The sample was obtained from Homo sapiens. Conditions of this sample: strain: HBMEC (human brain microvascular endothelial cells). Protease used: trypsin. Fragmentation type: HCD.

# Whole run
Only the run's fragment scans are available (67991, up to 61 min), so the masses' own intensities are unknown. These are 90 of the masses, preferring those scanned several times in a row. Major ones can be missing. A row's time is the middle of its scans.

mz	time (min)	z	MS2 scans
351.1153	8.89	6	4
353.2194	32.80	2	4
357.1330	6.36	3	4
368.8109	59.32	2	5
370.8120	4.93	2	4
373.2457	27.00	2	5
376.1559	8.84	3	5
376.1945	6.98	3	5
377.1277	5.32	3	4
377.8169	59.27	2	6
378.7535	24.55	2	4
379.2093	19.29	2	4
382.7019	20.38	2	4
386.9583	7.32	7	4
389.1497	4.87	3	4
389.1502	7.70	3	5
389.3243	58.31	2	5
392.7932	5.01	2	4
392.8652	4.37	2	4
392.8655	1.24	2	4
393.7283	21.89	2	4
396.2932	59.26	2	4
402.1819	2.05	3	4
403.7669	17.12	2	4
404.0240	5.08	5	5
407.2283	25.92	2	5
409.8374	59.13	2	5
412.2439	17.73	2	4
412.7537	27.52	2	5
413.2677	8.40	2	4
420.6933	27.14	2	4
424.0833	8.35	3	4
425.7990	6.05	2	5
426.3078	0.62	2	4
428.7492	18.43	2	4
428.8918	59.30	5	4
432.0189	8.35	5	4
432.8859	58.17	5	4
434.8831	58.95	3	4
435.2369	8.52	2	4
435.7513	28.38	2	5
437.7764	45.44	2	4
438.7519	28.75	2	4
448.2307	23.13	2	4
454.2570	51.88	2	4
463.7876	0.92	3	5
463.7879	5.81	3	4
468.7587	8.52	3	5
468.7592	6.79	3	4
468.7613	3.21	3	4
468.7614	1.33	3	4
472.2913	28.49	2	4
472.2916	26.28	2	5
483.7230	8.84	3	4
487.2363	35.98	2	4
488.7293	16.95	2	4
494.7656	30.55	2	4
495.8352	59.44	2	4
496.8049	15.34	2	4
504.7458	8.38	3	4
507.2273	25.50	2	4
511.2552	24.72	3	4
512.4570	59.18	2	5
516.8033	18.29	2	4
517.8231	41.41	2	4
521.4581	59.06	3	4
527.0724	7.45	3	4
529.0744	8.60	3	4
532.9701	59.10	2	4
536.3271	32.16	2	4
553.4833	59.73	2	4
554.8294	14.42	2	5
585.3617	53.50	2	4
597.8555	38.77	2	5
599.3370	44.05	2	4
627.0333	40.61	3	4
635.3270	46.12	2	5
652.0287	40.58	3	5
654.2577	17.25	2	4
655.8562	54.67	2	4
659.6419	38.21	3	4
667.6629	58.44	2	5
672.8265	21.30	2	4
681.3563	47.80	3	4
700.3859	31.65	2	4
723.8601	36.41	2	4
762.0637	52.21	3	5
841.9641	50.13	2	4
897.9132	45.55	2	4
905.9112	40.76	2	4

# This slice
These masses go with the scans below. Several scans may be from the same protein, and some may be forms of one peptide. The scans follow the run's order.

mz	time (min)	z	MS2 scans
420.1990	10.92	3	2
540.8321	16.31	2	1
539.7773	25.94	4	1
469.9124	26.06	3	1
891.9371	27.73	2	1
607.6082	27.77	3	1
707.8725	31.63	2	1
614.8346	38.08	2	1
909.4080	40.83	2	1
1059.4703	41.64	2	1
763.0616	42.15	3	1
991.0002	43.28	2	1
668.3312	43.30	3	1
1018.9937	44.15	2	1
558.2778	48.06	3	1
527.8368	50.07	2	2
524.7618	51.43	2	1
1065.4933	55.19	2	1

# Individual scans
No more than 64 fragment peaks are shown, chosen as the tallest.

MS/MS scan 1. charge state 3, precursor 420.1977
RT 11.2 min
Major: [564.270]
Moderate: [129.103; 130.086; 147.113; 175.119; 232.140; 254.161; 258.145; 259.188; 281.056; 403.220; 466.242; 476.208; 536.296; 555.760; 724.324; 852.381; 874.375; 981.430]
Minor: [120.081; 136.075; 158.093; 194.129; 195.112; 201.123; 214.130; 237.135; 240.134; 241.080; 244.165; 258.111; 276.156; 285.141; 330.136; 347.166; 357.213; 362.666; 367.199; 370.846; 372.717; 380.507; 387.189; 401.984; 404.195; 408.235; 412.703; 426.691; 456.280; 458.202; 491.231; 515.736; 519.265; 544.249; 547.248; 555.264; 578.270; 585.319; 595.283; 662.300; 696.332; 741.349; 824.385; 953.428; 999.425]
Fragment matches: 129.103 [y1-18], 130.086 [y1-17], 147.113 [y1], 258.145 [y2-18], 276.156 [y2], 387.189 [y3-17], 466.242 [internal-PRPD], 555.264 [y9-18^2+], 555.760 [y9-17^2+], 564.270 [y9^2+], 595.283 [internal-PRPDE], 662.300 [y5], 724.324 [internal-PRPDEE], 874.375 [y7]
Possible identities:
1. MPRPDEEQEK (high)
From: G-patch domain and KOW motifs-containing protein (GPKOW, Q92917)

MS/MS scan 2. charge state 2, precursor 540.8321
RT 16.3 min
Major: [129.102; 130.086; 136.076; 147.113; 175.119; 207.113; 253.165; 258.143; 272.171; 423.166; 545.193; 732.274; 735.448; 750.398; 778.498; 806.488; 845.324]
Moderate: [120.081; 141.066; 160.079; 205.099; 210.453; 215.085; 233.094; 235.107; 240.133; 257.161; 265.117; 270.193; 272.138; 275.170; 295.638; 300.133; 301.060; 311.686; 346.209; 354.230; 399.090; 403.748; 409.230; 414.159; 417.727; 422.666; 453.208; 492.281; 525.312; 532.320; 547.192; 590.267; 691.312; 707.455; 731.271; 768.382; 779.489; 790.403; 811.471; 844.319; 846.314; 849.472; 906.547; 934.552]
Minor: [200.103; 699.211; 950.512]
Fragment matches: 129.102 [y1-18], 130.086 [y1-17], 147.113 [y1], 253.165 [b2-17], 257.161 [y2-18], 258.143 [y2-17], 270.193 [b2], 275.170 [y2], 311.686 [b6^2+], 346.209 [y3], 403.748 [b8^2+], 525.312 [b5], 532.320 [prec-17^2+], 707.455 [a7], 735.448 [b7], 778.498 [a8], 806.488 [b8], 811.471 [y8], 906.547 [a9], 934.552 [b9]
Possible identities:
1. LRPTGPLAQK (high)
From: Ubiquitin-associated and SH3 domain-containing protein B (UBASH3B, Q8TF42)

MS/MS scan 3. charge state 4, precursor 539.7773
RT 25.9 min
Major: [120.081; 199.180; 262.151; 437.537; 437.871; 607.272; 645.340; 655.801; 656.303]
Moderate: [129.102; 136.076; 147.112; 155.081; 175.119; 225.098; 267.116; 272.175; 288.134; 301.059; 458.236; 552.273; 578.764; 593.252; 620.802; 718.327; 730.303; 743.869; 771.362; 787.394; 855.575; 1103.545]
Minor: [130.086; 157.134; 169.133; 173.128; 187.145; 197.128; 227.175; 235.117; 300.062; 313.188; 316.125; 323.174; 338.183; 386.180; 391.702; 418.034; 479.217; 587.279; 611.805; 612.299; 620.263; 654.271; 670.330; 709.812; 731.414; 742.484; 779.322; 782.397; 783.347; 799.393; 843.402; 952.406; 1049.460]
Fragment matches: 120.081 [immonium F], 175.119 [y1], 199.180 [a2], 227.175 [b2], 316.125 [internal-GGNS], 323.174 [y5^2+], 391.702 [y6^2+], 552.273 [y9^2+], 611.805 [y10-18^2+], 620.802 [y10^2+], 645.340 [y5], 670.330 [y11^2+], 743.869 [y12^2+], 782.397 [y6], 799.393 [y13-17^2+], 1103.545 [y9]
Possible identities:
1. LLGGNSQFVHPSHHPEIMR (fairly high)
From: sn-1-specific diacylglycerol lipase ABHD11 (ABHD11, Q8NFV4)

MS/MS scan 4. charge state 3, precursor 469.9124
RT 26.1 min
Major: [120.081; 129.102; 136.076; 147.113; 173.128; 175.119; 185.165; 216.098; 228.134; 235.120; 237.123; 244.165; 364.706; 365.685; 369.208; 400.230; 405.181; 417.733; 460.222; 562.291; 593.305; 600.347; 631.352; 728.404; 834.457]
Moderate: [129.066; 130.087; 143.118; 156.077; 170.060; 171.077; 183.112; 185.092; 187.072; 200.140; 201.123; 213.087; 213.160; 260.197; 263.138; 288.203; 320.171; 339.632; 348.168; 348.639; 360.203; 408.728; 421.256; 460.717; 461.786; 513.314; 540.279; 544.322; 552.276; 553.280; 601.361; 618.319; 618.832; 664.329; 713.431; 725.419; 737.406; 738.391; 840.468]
Fragment matches: 175.119 [y1], 216.098 [b2], 360.203 [y6-18^2+], 369.208 [y6^2+], 400.230 [y3], 408.728 [y7-18^2+], 417.733 [y7^2+], 513.314 [y4], 540.279 [y9^2+], 553.280 [b10^2+], 600.347 [y5], 737.406 [y6], 834.457 [y7]
Possible identities:
1. TNLNMPHSLPQR (high)
From: Ubiquitin-associated and SH3 domain-containing protein B (UBASH3B, Q8TF42)

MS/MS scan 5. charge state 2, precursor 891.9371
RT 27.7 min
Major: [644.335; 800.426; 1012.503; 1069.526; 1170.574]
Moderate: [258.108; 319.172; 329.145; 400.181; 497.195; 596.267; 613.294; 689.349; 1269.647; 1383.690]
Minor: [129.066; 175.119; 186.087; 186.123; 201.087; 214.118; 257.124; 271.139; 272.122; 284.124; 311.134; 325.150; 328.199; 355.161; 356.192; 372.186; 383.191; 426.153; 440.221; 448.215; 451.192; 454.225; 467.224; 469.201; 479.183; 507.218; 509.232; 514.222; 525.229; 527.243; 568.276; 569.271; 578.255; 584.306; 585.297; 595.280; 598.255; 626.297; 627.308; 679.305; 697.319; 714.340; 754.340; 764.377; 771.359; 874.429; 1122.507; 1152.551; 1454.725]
Fragment matches: 129.066 [b2], 175.119 [y1], 186.087 [internal-AN], 186.123 [internal-NV-28], 201.087 [internal-AE], 214.118 [internal-NV], 257.124 [internal-AAN], 258.108 [b3], 272.122 [internal-AEA], 311.134 [b4-18], 319.172 [y3], 329.145 [b4], 356.192 [internal-AANV], 372.186 [a5], 383.191 [internal-PVEG], 400.181 [b5], 448.215 [y4], 497.195 [b6-17], 514.222 [b6], 585.297 [a7], 595.280 [b7-18], 596.267 [b7-17], 613.294 [b7], 627.308 [y6-17], 644.335 [y6], 697.319 [b8-17], 714.340 [b8], 754.340 [b9-17], 771.359 [b9], 800.426 [y8], 1012.503 [y10], 1069.526 [y11], 1122.507 [b13-17], 1170.574 [y12], 1269.647 [y13], 1383.690 [y14], 1454.725 [y15]
Possible identities:
1. GAEAANVTGPDGVPVEGSR (high)
From: Y-box-binding protein 3 (YBX3, P16989)

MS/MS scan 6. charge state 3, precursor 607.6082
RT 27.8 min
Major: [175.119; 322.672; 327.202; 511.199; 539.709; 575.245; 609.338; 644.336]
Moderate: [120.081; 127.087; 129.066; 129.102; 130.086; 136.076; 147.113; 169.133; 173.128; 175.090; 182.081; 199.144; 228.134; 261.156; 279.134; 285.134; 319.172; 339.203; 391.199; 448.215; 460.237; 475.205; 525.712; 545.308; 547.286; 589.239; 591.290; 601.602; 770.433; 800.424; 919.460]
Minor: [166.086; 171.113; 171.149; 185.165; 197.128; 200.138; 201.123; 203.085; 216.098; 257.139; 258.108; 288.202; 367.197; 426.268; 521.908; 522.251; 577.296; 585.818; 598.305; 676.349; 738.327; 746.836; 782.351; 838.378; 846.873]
Compared with scan 5, the neutral mass is about 37.94 Da heavier. Recurring here: scan 5's b2, b3, y1, y3, y4, y6 and y8.
Fragment matches: 129.066 [b2], 175.119 [y1], 216.098 [y4-17^2+], 258.108 [b3], 319.172 [y3], 322.672 [y6^2+], 448.215 [y4], 521.908 [y16^3+], 547.286 [y5], 601.602 [prec-18^3+], 644.336 [y6], 738.327 [y15-17^2+], 746.836 [y15^2+], 782.351 [y16^2+], 800.424 [y8], 846.873 [y17^2+]
Possible identities:
1. GAEAANVTGPDGVPVEGSR plus a calcium ion in place of two protons (+37.947 Da), site not determined (fairly high)
From: Y-box-binding protein 3 (YBX3, P16989)

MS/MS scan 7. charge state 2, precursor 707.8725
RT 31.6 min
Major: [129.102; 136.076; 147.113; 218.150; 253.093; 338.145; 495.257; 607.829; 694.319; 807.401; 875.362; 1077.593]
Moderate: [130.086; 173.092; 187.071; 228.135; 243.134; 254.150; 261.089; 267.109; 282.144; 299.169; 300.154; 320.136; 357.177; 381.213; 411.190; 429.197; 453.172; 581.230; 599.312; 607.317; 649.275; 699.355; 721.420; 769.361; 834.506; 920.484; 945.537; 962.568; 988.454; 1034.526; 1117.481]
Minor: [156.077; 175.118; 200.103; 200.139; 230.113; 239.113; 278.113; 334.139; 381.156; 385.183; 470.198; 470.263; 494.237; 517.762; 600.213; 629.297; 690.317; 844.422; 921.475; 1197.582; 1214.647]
Fragment matches: 129.102 [y1-18], 130.086 [y1-17], 136.076 [immonium Y], 147.113 [y1], 173.092 [a2], 200.139 [y2-18], 218.150 [y2], 228.135 [internal-LN], 239.113 [internal-EH-28], 253.093 [internal-HD], 267.109 [internal-EH], 278.113 [internal-NY], 320.136 [b3-18], 338.145 [b3], 357.177 [internal-DQL], 381.213 [y3], 453.172 [b4], 470.263 [internal-DQLL], 494.237 [internal-HDQL], 495.257 [y4], 517.762 [b9^2+], 581.230 [b5], 599.312 [y10-17^2+], 607.829 [y10^2+], 694.319 [b6], 699.355 [prec-17^2+], 721.420 [y6], 807.401 [b7], 834.506 [y7], 920.484 [b8], 945.537 [y8-17], 962.568 [y8], 1034.526 [b9], 1077.593 [y9], 1197.582 [b10], 1214.647 [y10]
Possible identities:
1. AEHDQLLLNYAK (high)
From: Lamin-B1 (LMNB1, P20700)
Likely co-fragmented peptide: EGLELPEDEEEK (2+, m/z 708.82): 187.071 [b2], 300.154 [b3], 429.197 [b4], 875.362 [y7], 1117.481 [y9]

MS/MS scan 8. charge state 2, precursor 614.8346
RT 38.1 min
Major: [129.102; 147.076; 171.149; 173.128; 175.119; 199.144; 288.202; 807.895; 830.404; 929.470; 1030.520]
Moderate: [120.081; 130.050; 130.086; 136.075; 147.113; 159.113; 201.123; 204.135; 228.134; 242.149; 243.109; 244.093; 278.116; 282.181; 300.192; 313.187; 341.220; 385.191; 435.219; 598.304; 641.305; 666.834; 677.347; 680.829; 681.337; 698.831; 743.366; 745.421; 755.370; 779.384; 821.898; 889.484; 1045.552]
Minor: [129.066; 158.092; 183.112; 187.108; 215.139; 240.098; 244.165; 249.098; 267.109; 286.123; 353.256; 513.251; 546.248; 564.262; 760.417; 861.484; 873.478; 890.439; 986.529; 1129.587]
Fragment matches: 136.075 [immonium Y], 158.092 [y1-17], 159.113 [internal-VS-28], 171.149 [a2], 173.128 [internal-VT-28], 175.119 [y1], 183.112 [internal-VT-18], 187.108 [internal-VS], 199.144 [b2], 201.123 [internal-VT], 282.181 [b3-18], 288.202 [y2], 300.192 [b3], 743.366 [y5], 830.404 [y6], 929.470 [y7], 1030.520 [y8], 1129.587 [y9]
Possible identities:
1. VVTVSEYYLR (high)
From: G-patch domain and KOW motifs-containing protein (GPKOW, Q92917)

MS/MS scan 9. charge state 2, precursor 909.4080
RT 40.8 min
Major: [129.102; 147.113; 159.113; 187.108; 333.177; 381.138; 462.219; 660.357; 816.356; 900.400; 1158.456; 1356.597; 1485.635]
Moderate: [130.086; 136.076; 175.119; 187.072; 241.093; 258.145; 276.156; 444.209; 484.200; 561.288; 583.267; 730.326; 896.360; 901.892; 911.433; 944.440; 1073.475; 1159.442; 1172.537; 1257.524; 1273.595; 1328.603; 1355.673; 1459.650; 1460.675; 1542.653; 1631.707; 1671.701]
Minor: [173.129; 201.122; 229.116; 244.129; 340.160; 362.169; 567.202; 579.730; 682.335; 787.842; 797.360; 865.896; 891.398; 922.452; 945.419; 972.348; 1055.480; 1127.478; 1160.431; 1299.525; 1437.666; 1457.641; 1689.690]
Fragment matches: no ion series assigned
Possible identities: no confident match

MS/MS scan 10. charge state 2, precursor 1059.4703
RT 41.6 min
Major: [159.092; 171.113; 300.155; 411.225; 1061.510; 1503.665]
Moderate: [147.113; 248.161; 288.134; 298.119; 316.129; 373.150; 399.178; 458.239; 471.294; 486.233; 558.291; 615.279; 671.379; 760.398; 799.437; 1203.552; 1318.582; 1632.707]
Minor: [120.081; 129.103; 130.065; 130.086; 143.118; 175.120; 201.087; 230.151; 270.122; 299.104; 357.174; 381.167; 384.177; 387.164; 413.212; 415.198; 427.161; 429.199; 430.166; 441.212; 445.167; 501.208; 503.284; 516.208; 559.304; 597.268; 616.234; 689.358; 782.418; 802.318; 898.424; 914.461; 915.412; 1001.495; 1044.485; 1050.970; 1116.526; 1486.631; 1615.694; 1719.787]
Fragment matches: 120.081 [immonium F], 129.103 [y1-18], 130.086 [y1-17], 143.118 [a2], 147.113 [y1], 159.092 [immonium W], 171.113 [b2], 201.087 [internal-AE], 230.151 [y2-18], 248.161 [y2], 288.134 [internal-EW-28], 298.119 [internal-EW-18], 300.155 [b3], 316.129 [internal-EW], 357.174 [internal-DQL], 373.150 [internal-WEG], 387.164 [internal-AEW], 411.225 [y3], 458.239 [a4], 486.233 [b4], 501.208 [internal-WEGQ], 516.208 [internal-AEWE], 558.291 [y4], 597.268 [b5-18], 615.279 [b5], 671.379 [y5], 799.437 [y6], 914.461 [y7], 1001.495 [y8], 1116.526 [y9], 1203.552 [y10], 1318.582 [y11], 1486.631 [y13-17], 1503.665 [y13], 1632.707 [y14]
Possible identities:
1. VAEWEGQDSDSDQLFYTK (high)
From: Procollagen-lysine,2-oxoglutarate 5-dioxygenase 1 (PLOD1, Q02809)

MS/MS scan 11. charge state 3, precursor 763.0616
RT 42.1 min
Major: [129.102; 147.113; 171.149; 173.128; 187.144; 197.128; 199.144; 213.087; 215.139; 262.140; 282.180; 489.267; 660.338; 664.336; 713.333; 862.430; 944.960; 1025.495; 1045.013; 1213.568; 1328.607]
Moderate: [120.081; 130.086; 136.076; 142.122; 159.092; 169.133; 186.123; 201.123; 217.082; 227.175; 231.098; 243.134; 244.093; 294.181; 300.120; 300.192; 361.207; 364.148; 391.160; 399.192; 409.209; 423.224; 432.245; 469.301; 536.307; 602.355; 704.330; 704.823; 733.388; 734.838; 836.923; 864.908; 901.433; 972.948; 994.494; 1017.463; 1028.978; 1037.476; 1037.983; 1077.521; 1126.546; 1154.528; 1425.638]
Fragment matches: 120.081 [immonium F], 129.102 [y1-18], 130.086 [y1-17], 136.076 [immonium Y], 147.113 [y1], 171.149 [a2], 199.144 [b2], 262.140 [y2], 282.180 [b3-18], 300.192 [b3], 409.209 [y3], 836.923 [y13^2+], 901.433 [y14^2+], 944.960 [y15^2+], 994.494 [y16^2+], 1045.013 [y17^2+], 1077.521 [y9]
Possible identities:
1. VVTVSEYYLRPVSQQEFDK (high)
From: G-patch domain and KOW motifs-containing protein (GPKOW, Q92917)
Likely co-fragmented peptide: VPDSTYEMIGGLDK (2+, m/z 762.87): 197.128 [b2], 432.245 [y4], 489.267 [y5], 602.355 [y6], 733.388 [y7], 862.430 [y8], 1025.495 [y9], 1126.546 [y10], 1328.607 [y12]

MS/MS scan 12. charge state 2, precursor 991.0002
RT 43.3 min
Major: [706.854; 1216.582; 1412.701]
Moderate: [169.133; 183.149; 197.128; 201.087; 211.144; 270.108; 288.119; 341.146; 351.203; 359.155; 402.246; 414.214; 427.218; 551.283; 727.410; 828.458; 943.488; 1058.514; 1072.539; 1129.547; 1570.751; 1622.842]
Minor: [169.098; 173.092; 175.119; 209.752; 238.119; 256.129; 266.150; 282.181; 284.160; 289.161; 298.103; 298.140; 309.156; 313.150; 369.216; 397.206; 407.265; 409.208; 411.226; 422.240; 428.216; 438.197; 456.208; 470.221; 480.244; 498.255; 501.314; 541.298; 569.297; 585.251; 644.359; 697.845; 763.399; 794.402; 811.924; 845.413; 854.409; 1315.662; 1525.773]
Fragment matches: 169.098 [internal-AP], 169.133 [internal-PV-28], 173.092 [a2], 175.119 [y1], 183.149 [internal-PL-28], 197.128 [internal-PV], 201.087 [b2], 211.144 [internal-PL], 238.119 [internal-SAP-18], 256.129 [internal-SAP], 266.150 [internal-PVS-18], 270.108 [b3-18], 282.181 [internal-APL], 284.160 [internal-PVS], 288.119 [b3], 289.161 [y2], 341.146 [b4-18], 359.155 [b4], 369.216 [internal-SAPL], 402.246 [y3], 407.265 [internal-PLPV], 427.218 [internal-TPEV], 428.216 [a5], 438.197 [b5-18], 456.208 [b5], 470.221 [internal-PVSAD], 501.314 [y4], 541.298 [a6], 551.283 [b6-18], 569.297 [b6], 585.251 [internal-PVSADD], 697.845 [y13-18^2+], 706.854 [y13^2+], 727.410 [y6], 763.399 [y14^2+], 811.924 [y15^2+], 828.458 [y7], 943.488 [y8], 1058.514 [y9], 1129.547 [y10], 1216.582 [y11], 1315.662 [y12], 1412.701 [y13], 1525.773 [y14], 1622.842 [y15]
Possible identities:
1. AESAPLPVSADDTPEVLNR (high)
From: Phosphatidate cytidylyltransferase 2 (CDS2, O95674)

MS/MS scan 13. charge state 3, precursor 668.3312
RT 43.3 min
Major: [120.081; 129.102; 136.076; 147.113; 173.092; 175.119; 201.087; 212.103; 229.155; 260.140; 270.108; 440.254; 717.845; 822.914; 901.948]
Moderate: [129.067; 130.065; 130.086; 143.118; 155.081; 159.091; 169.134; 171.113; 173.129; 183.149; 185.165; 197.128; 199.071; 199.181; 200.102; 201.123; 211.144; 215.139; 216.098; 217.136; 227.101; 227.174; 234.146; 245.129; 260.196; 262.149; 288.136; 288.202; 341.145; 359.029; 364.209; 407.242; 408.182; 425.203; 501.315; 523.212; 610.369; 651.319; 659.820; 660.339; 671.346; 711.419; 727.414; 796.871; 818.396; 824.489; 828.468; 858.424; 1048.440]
Fragment matches: 173.092 [a2], 175.119 [y1], 201.087 [b2], 270.108 [b3-18], 341.145 [b4-18], 364.209 [y6^2+], 501.315 [y4], 717.845 [y13^2+], 727.414 [y6], 822.914 [y15^2+], 901.948 [y17^2+]
Possible identities:
1. AESAPLPVSADDTPEVLNR with a sodium ion in place of a proton (+21.982 Da); the site is not settled (low)
From: Phosphatidate cytidylyltransferase 2 (CDS2, O95674), if the peptide is right

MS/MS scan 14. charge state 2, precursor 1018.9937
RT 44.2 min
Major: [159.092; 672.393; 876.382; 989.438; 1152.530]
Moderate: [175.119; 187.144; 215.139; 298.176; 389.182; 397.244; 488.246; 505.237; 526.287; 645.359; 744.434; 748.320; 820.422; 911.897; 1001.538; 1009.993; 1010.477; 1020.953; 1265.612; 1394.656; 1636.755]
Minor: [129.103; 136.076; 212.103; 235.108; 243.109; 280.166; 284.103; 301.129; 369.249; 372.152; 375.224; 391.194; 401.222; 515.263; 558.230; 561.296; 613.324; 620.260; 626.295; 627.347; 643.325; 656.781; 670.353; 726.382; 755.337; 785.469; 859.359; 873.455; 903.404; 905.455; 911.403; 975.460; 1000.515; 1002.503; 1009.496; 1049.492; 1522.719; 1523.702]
Fragment matches: 136.076 [immonium Y], 159.092 [immonium W], 175.119 [y1], 187.144 [a2], 215.139 [b2], 243.109 [internal-NQ], 301.129 [internal-WN], 372.152 [internal-NQE], 391.194 [y3], 401.222 [b3], 505.237 [y4], 515.263 [b4], 558.230 [internal-WNQE], 620.260 [y5], 626.295 [b5-17], 643.325 [b5], 748.320 [y6], 755.337 [b6-17], 859.359 [y7-17], 876.382 [y7], 903.404 [y14-17^2+], 1009.993 [prec-18^2+], 1010.477 [prec-17^2+], 1152.530 [y9], 1265.612 [y10], 1394.656 [y11], 1522.719 [y12], 1636.755 [y13]
Possible identities:
1. TLWNQELYIQQDNSER (high)
From: G-patch domain and KOW motifs-containing protein (GPKOW, Q92917)

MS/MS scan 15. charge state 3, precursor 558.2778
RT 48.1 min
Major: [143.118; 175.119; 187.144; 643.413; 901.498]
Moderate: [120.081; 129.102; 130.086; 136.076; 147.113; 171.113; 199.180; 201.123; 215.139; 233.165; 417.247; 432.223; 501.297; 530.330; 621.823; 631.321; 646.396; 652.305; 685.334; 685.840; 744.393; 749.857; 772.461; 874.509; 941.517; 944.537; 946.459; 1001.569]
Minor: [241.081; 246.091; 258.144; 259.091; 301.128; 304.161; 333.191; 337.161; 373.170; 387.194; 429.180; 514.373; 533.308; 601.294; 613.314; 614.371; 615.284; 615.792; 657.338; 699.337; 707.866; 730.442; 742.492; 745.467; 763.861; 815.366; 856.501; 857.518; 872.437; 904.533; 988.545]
Fragment matches: 175.119 [y1], 241.081 [b2-18], 259.091 [b2], 304.161 [y2], 387.194 [a3], 417.247 [y3], 530.330 [y4], 643.413 [y5], 685.334 [b11^2+], 685.840 [b11^2+ M+1], 707.866 [y11^2+], 749.857 [b12^2+]
Possible identities:
1. EERQEEDNLLIER (high)
From: Protein timeless homolog (TIMELESS, Q9UNS1)

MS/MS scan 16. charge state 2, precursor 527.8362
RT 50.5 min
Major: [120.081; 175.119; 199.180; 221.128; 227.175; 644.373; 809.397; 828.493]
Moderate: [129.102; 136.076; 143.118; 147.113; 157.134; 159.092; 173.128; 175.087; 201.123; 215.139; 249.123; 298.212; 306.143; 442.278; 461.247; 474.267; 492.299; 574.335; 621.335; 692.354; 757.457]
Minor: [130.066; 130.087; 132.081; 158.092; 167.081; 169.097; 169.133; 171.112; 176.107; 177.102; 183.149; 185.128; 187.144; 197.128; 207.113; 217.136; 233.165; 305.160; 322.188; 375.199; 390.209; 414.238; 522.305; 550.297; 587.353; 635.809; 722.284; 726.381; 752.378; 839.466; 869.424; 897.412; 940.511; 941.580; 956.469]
Fragment matches: 158.092 [y1-17], 175.119 [y1], 199.180 [a2], 227.175 [b2], 298.212 [b3], 375.199 [y3], 474.267 [y4], 587.353 [y5], 644.373 [y6], 757.457 [y7], 828.493 [y8], 941.580 [y9]
Possible identities:
1. LLALGLVAER (high)
From: Protein timeless homolog (TIMELESS, Q9UNS1)

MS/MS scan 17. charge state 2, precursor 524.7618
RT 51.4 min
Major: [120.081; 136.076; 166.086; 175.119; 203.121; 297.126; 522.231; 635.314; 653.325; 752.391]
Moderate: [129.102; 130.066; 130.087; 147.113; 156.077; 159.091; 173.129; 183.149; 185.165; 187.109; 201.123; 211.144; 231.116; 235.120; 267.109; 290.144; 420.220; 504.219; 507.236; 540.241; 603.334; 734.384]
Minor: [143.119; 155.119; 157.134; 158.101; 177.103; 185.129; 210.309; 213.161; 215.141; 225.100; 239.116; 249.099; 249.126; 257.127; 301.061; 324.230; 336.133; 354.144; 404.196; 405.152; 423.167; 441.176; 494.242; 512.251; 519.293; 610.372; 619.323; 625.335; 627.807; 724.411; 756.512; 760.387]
Fragment matches: 120.081 [immonium F], 166.086 [y1], 185.165 [internal-VL-28], 187.109 [internal-SV], 203.121 [internal-VM-28], 213.161 [internal-VL], 225.100 [internal-HS], 231.116 [internal-VM], 239.116 [a2], 249.099 [b2-18], 267.109 [b2], 297.126 [y2], 336.133 [b3-18], 354.144 [b3], 423.167 [b4-18], 441.176 [b4], 522.231 [b5-18], 540.241 [b5], 635.314 [b6-18], 653.325 [b6], 734.384 [b7-18], 752.391 [b7]
Possible identities:
1. EHSSVLVMF (high)
From: Protein disulfide-isomerase A5 (PDIA5, Q14554)

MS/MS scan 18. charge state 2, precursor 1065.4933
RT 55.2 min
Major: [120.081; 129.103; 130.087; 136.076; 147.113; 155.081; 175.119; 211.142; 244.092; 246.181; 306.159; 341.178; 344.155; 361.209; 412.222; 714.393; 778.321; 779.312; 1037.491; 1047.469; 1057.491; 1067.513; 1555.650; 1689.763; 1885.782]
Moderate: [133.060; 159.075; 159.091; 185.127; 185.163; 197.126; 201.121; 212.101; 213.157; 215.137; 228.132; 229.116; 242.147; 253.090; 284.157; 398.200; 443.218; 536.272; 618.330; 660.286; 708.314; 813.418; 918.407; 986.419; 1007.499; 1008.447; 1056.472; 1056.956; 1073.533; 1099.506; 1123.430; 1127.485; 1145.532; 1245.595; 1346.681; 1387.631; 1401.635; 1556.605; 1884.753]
Fragment matches: 129.103 [y1-18], 130.087 [y1-17], 136.076 [immonium Y], 147.113 [y1], 244.092 [b2], 246.181 [y2], 361.209 [y3], 986.419 [b8], 1056.472 [prec-18^2+], 1123.430 [b9]
Possible identities:
1. DQMQQQLNDYEQLLDVK + a sodium ion in place of a proton (+21.982 Da) (site open) (low)
From: Lamin-B1 (LMNB1, P20700), if the peptide is right

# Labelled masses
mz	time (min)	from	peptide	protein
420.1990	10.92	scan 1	MPRPDEEQEK	GPKOW
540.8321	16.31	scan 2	LRPTGPLAQK	UBASH3B
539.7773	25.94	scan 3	LLGGNSQFVHPSHHPEIMR	ABHD11
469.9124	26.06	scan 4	TNLNMPHSLPQR	UBASH3B
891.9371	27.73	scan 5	GAEAANVTGPDGVPVEGSR	YBX3
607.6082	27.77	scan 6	GAEAANVTGPDGVPVEGSR plus a calcium ion in place of two protons (+37.947 Da), site not determined	YBX3
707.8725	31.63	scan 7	AEHDQLLLNYAK	LMNB1
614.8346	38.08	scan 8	VVTVSEYYLR	GPKOW
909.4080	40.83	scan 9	unlabelled	-
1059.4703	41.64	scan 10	VAEWEGQDSDSDQLFYTK	PLOD1
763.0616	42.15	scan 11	VVTVSEYYLRPVSQQEFDK	GPKOW
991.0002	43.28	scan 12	AESAPLPVSADDTPEVLNR	CDS2
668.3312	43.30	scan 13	AESAPLPVSADDTPEVLNR, carrying a sodium ion in place of a proton (+21.982 Da) at an undetermined site (only a guess)	CDS2, if the peptide is right
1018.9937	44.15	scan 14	TLWNQELYIQQDNSER	GPKOW
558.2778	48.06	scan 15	EERQEEDNLLIER	TIMELESS
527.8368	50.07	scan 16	LLALGLVAER	TIMELESS
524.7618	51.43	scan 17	EHSSVLVMF	PDIA5
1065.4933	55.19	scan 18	DQMQQQLNDYEQLLDVK + a sodium ion in place of a proton (+21.982 Da) (site open) (only a guess)	LMNB1, if the peptide is right

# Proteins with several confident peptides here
- Scans 1, 8, 11 and 14: 4 peptides of G-patch domain and KOW motifs-containing protein (GPKOW, Q92917). These scans cover residues 223-232, 281-299 and 316-331 of its 476 residues.
- Scans 2 and 4: 2 peptides of Ubiquitin-associated and SH3 domain-containing protein B (UBASH3B, Q8TF42). These scans cover residues 94-103 and 417-428 of its 649 residues.
- Scans 15 and 16: 2 peptides of Protein timeless homolog (TIMELESS, Q9UNS1). These scans cover residues 146-158 and 931-940 of its 1208 residues.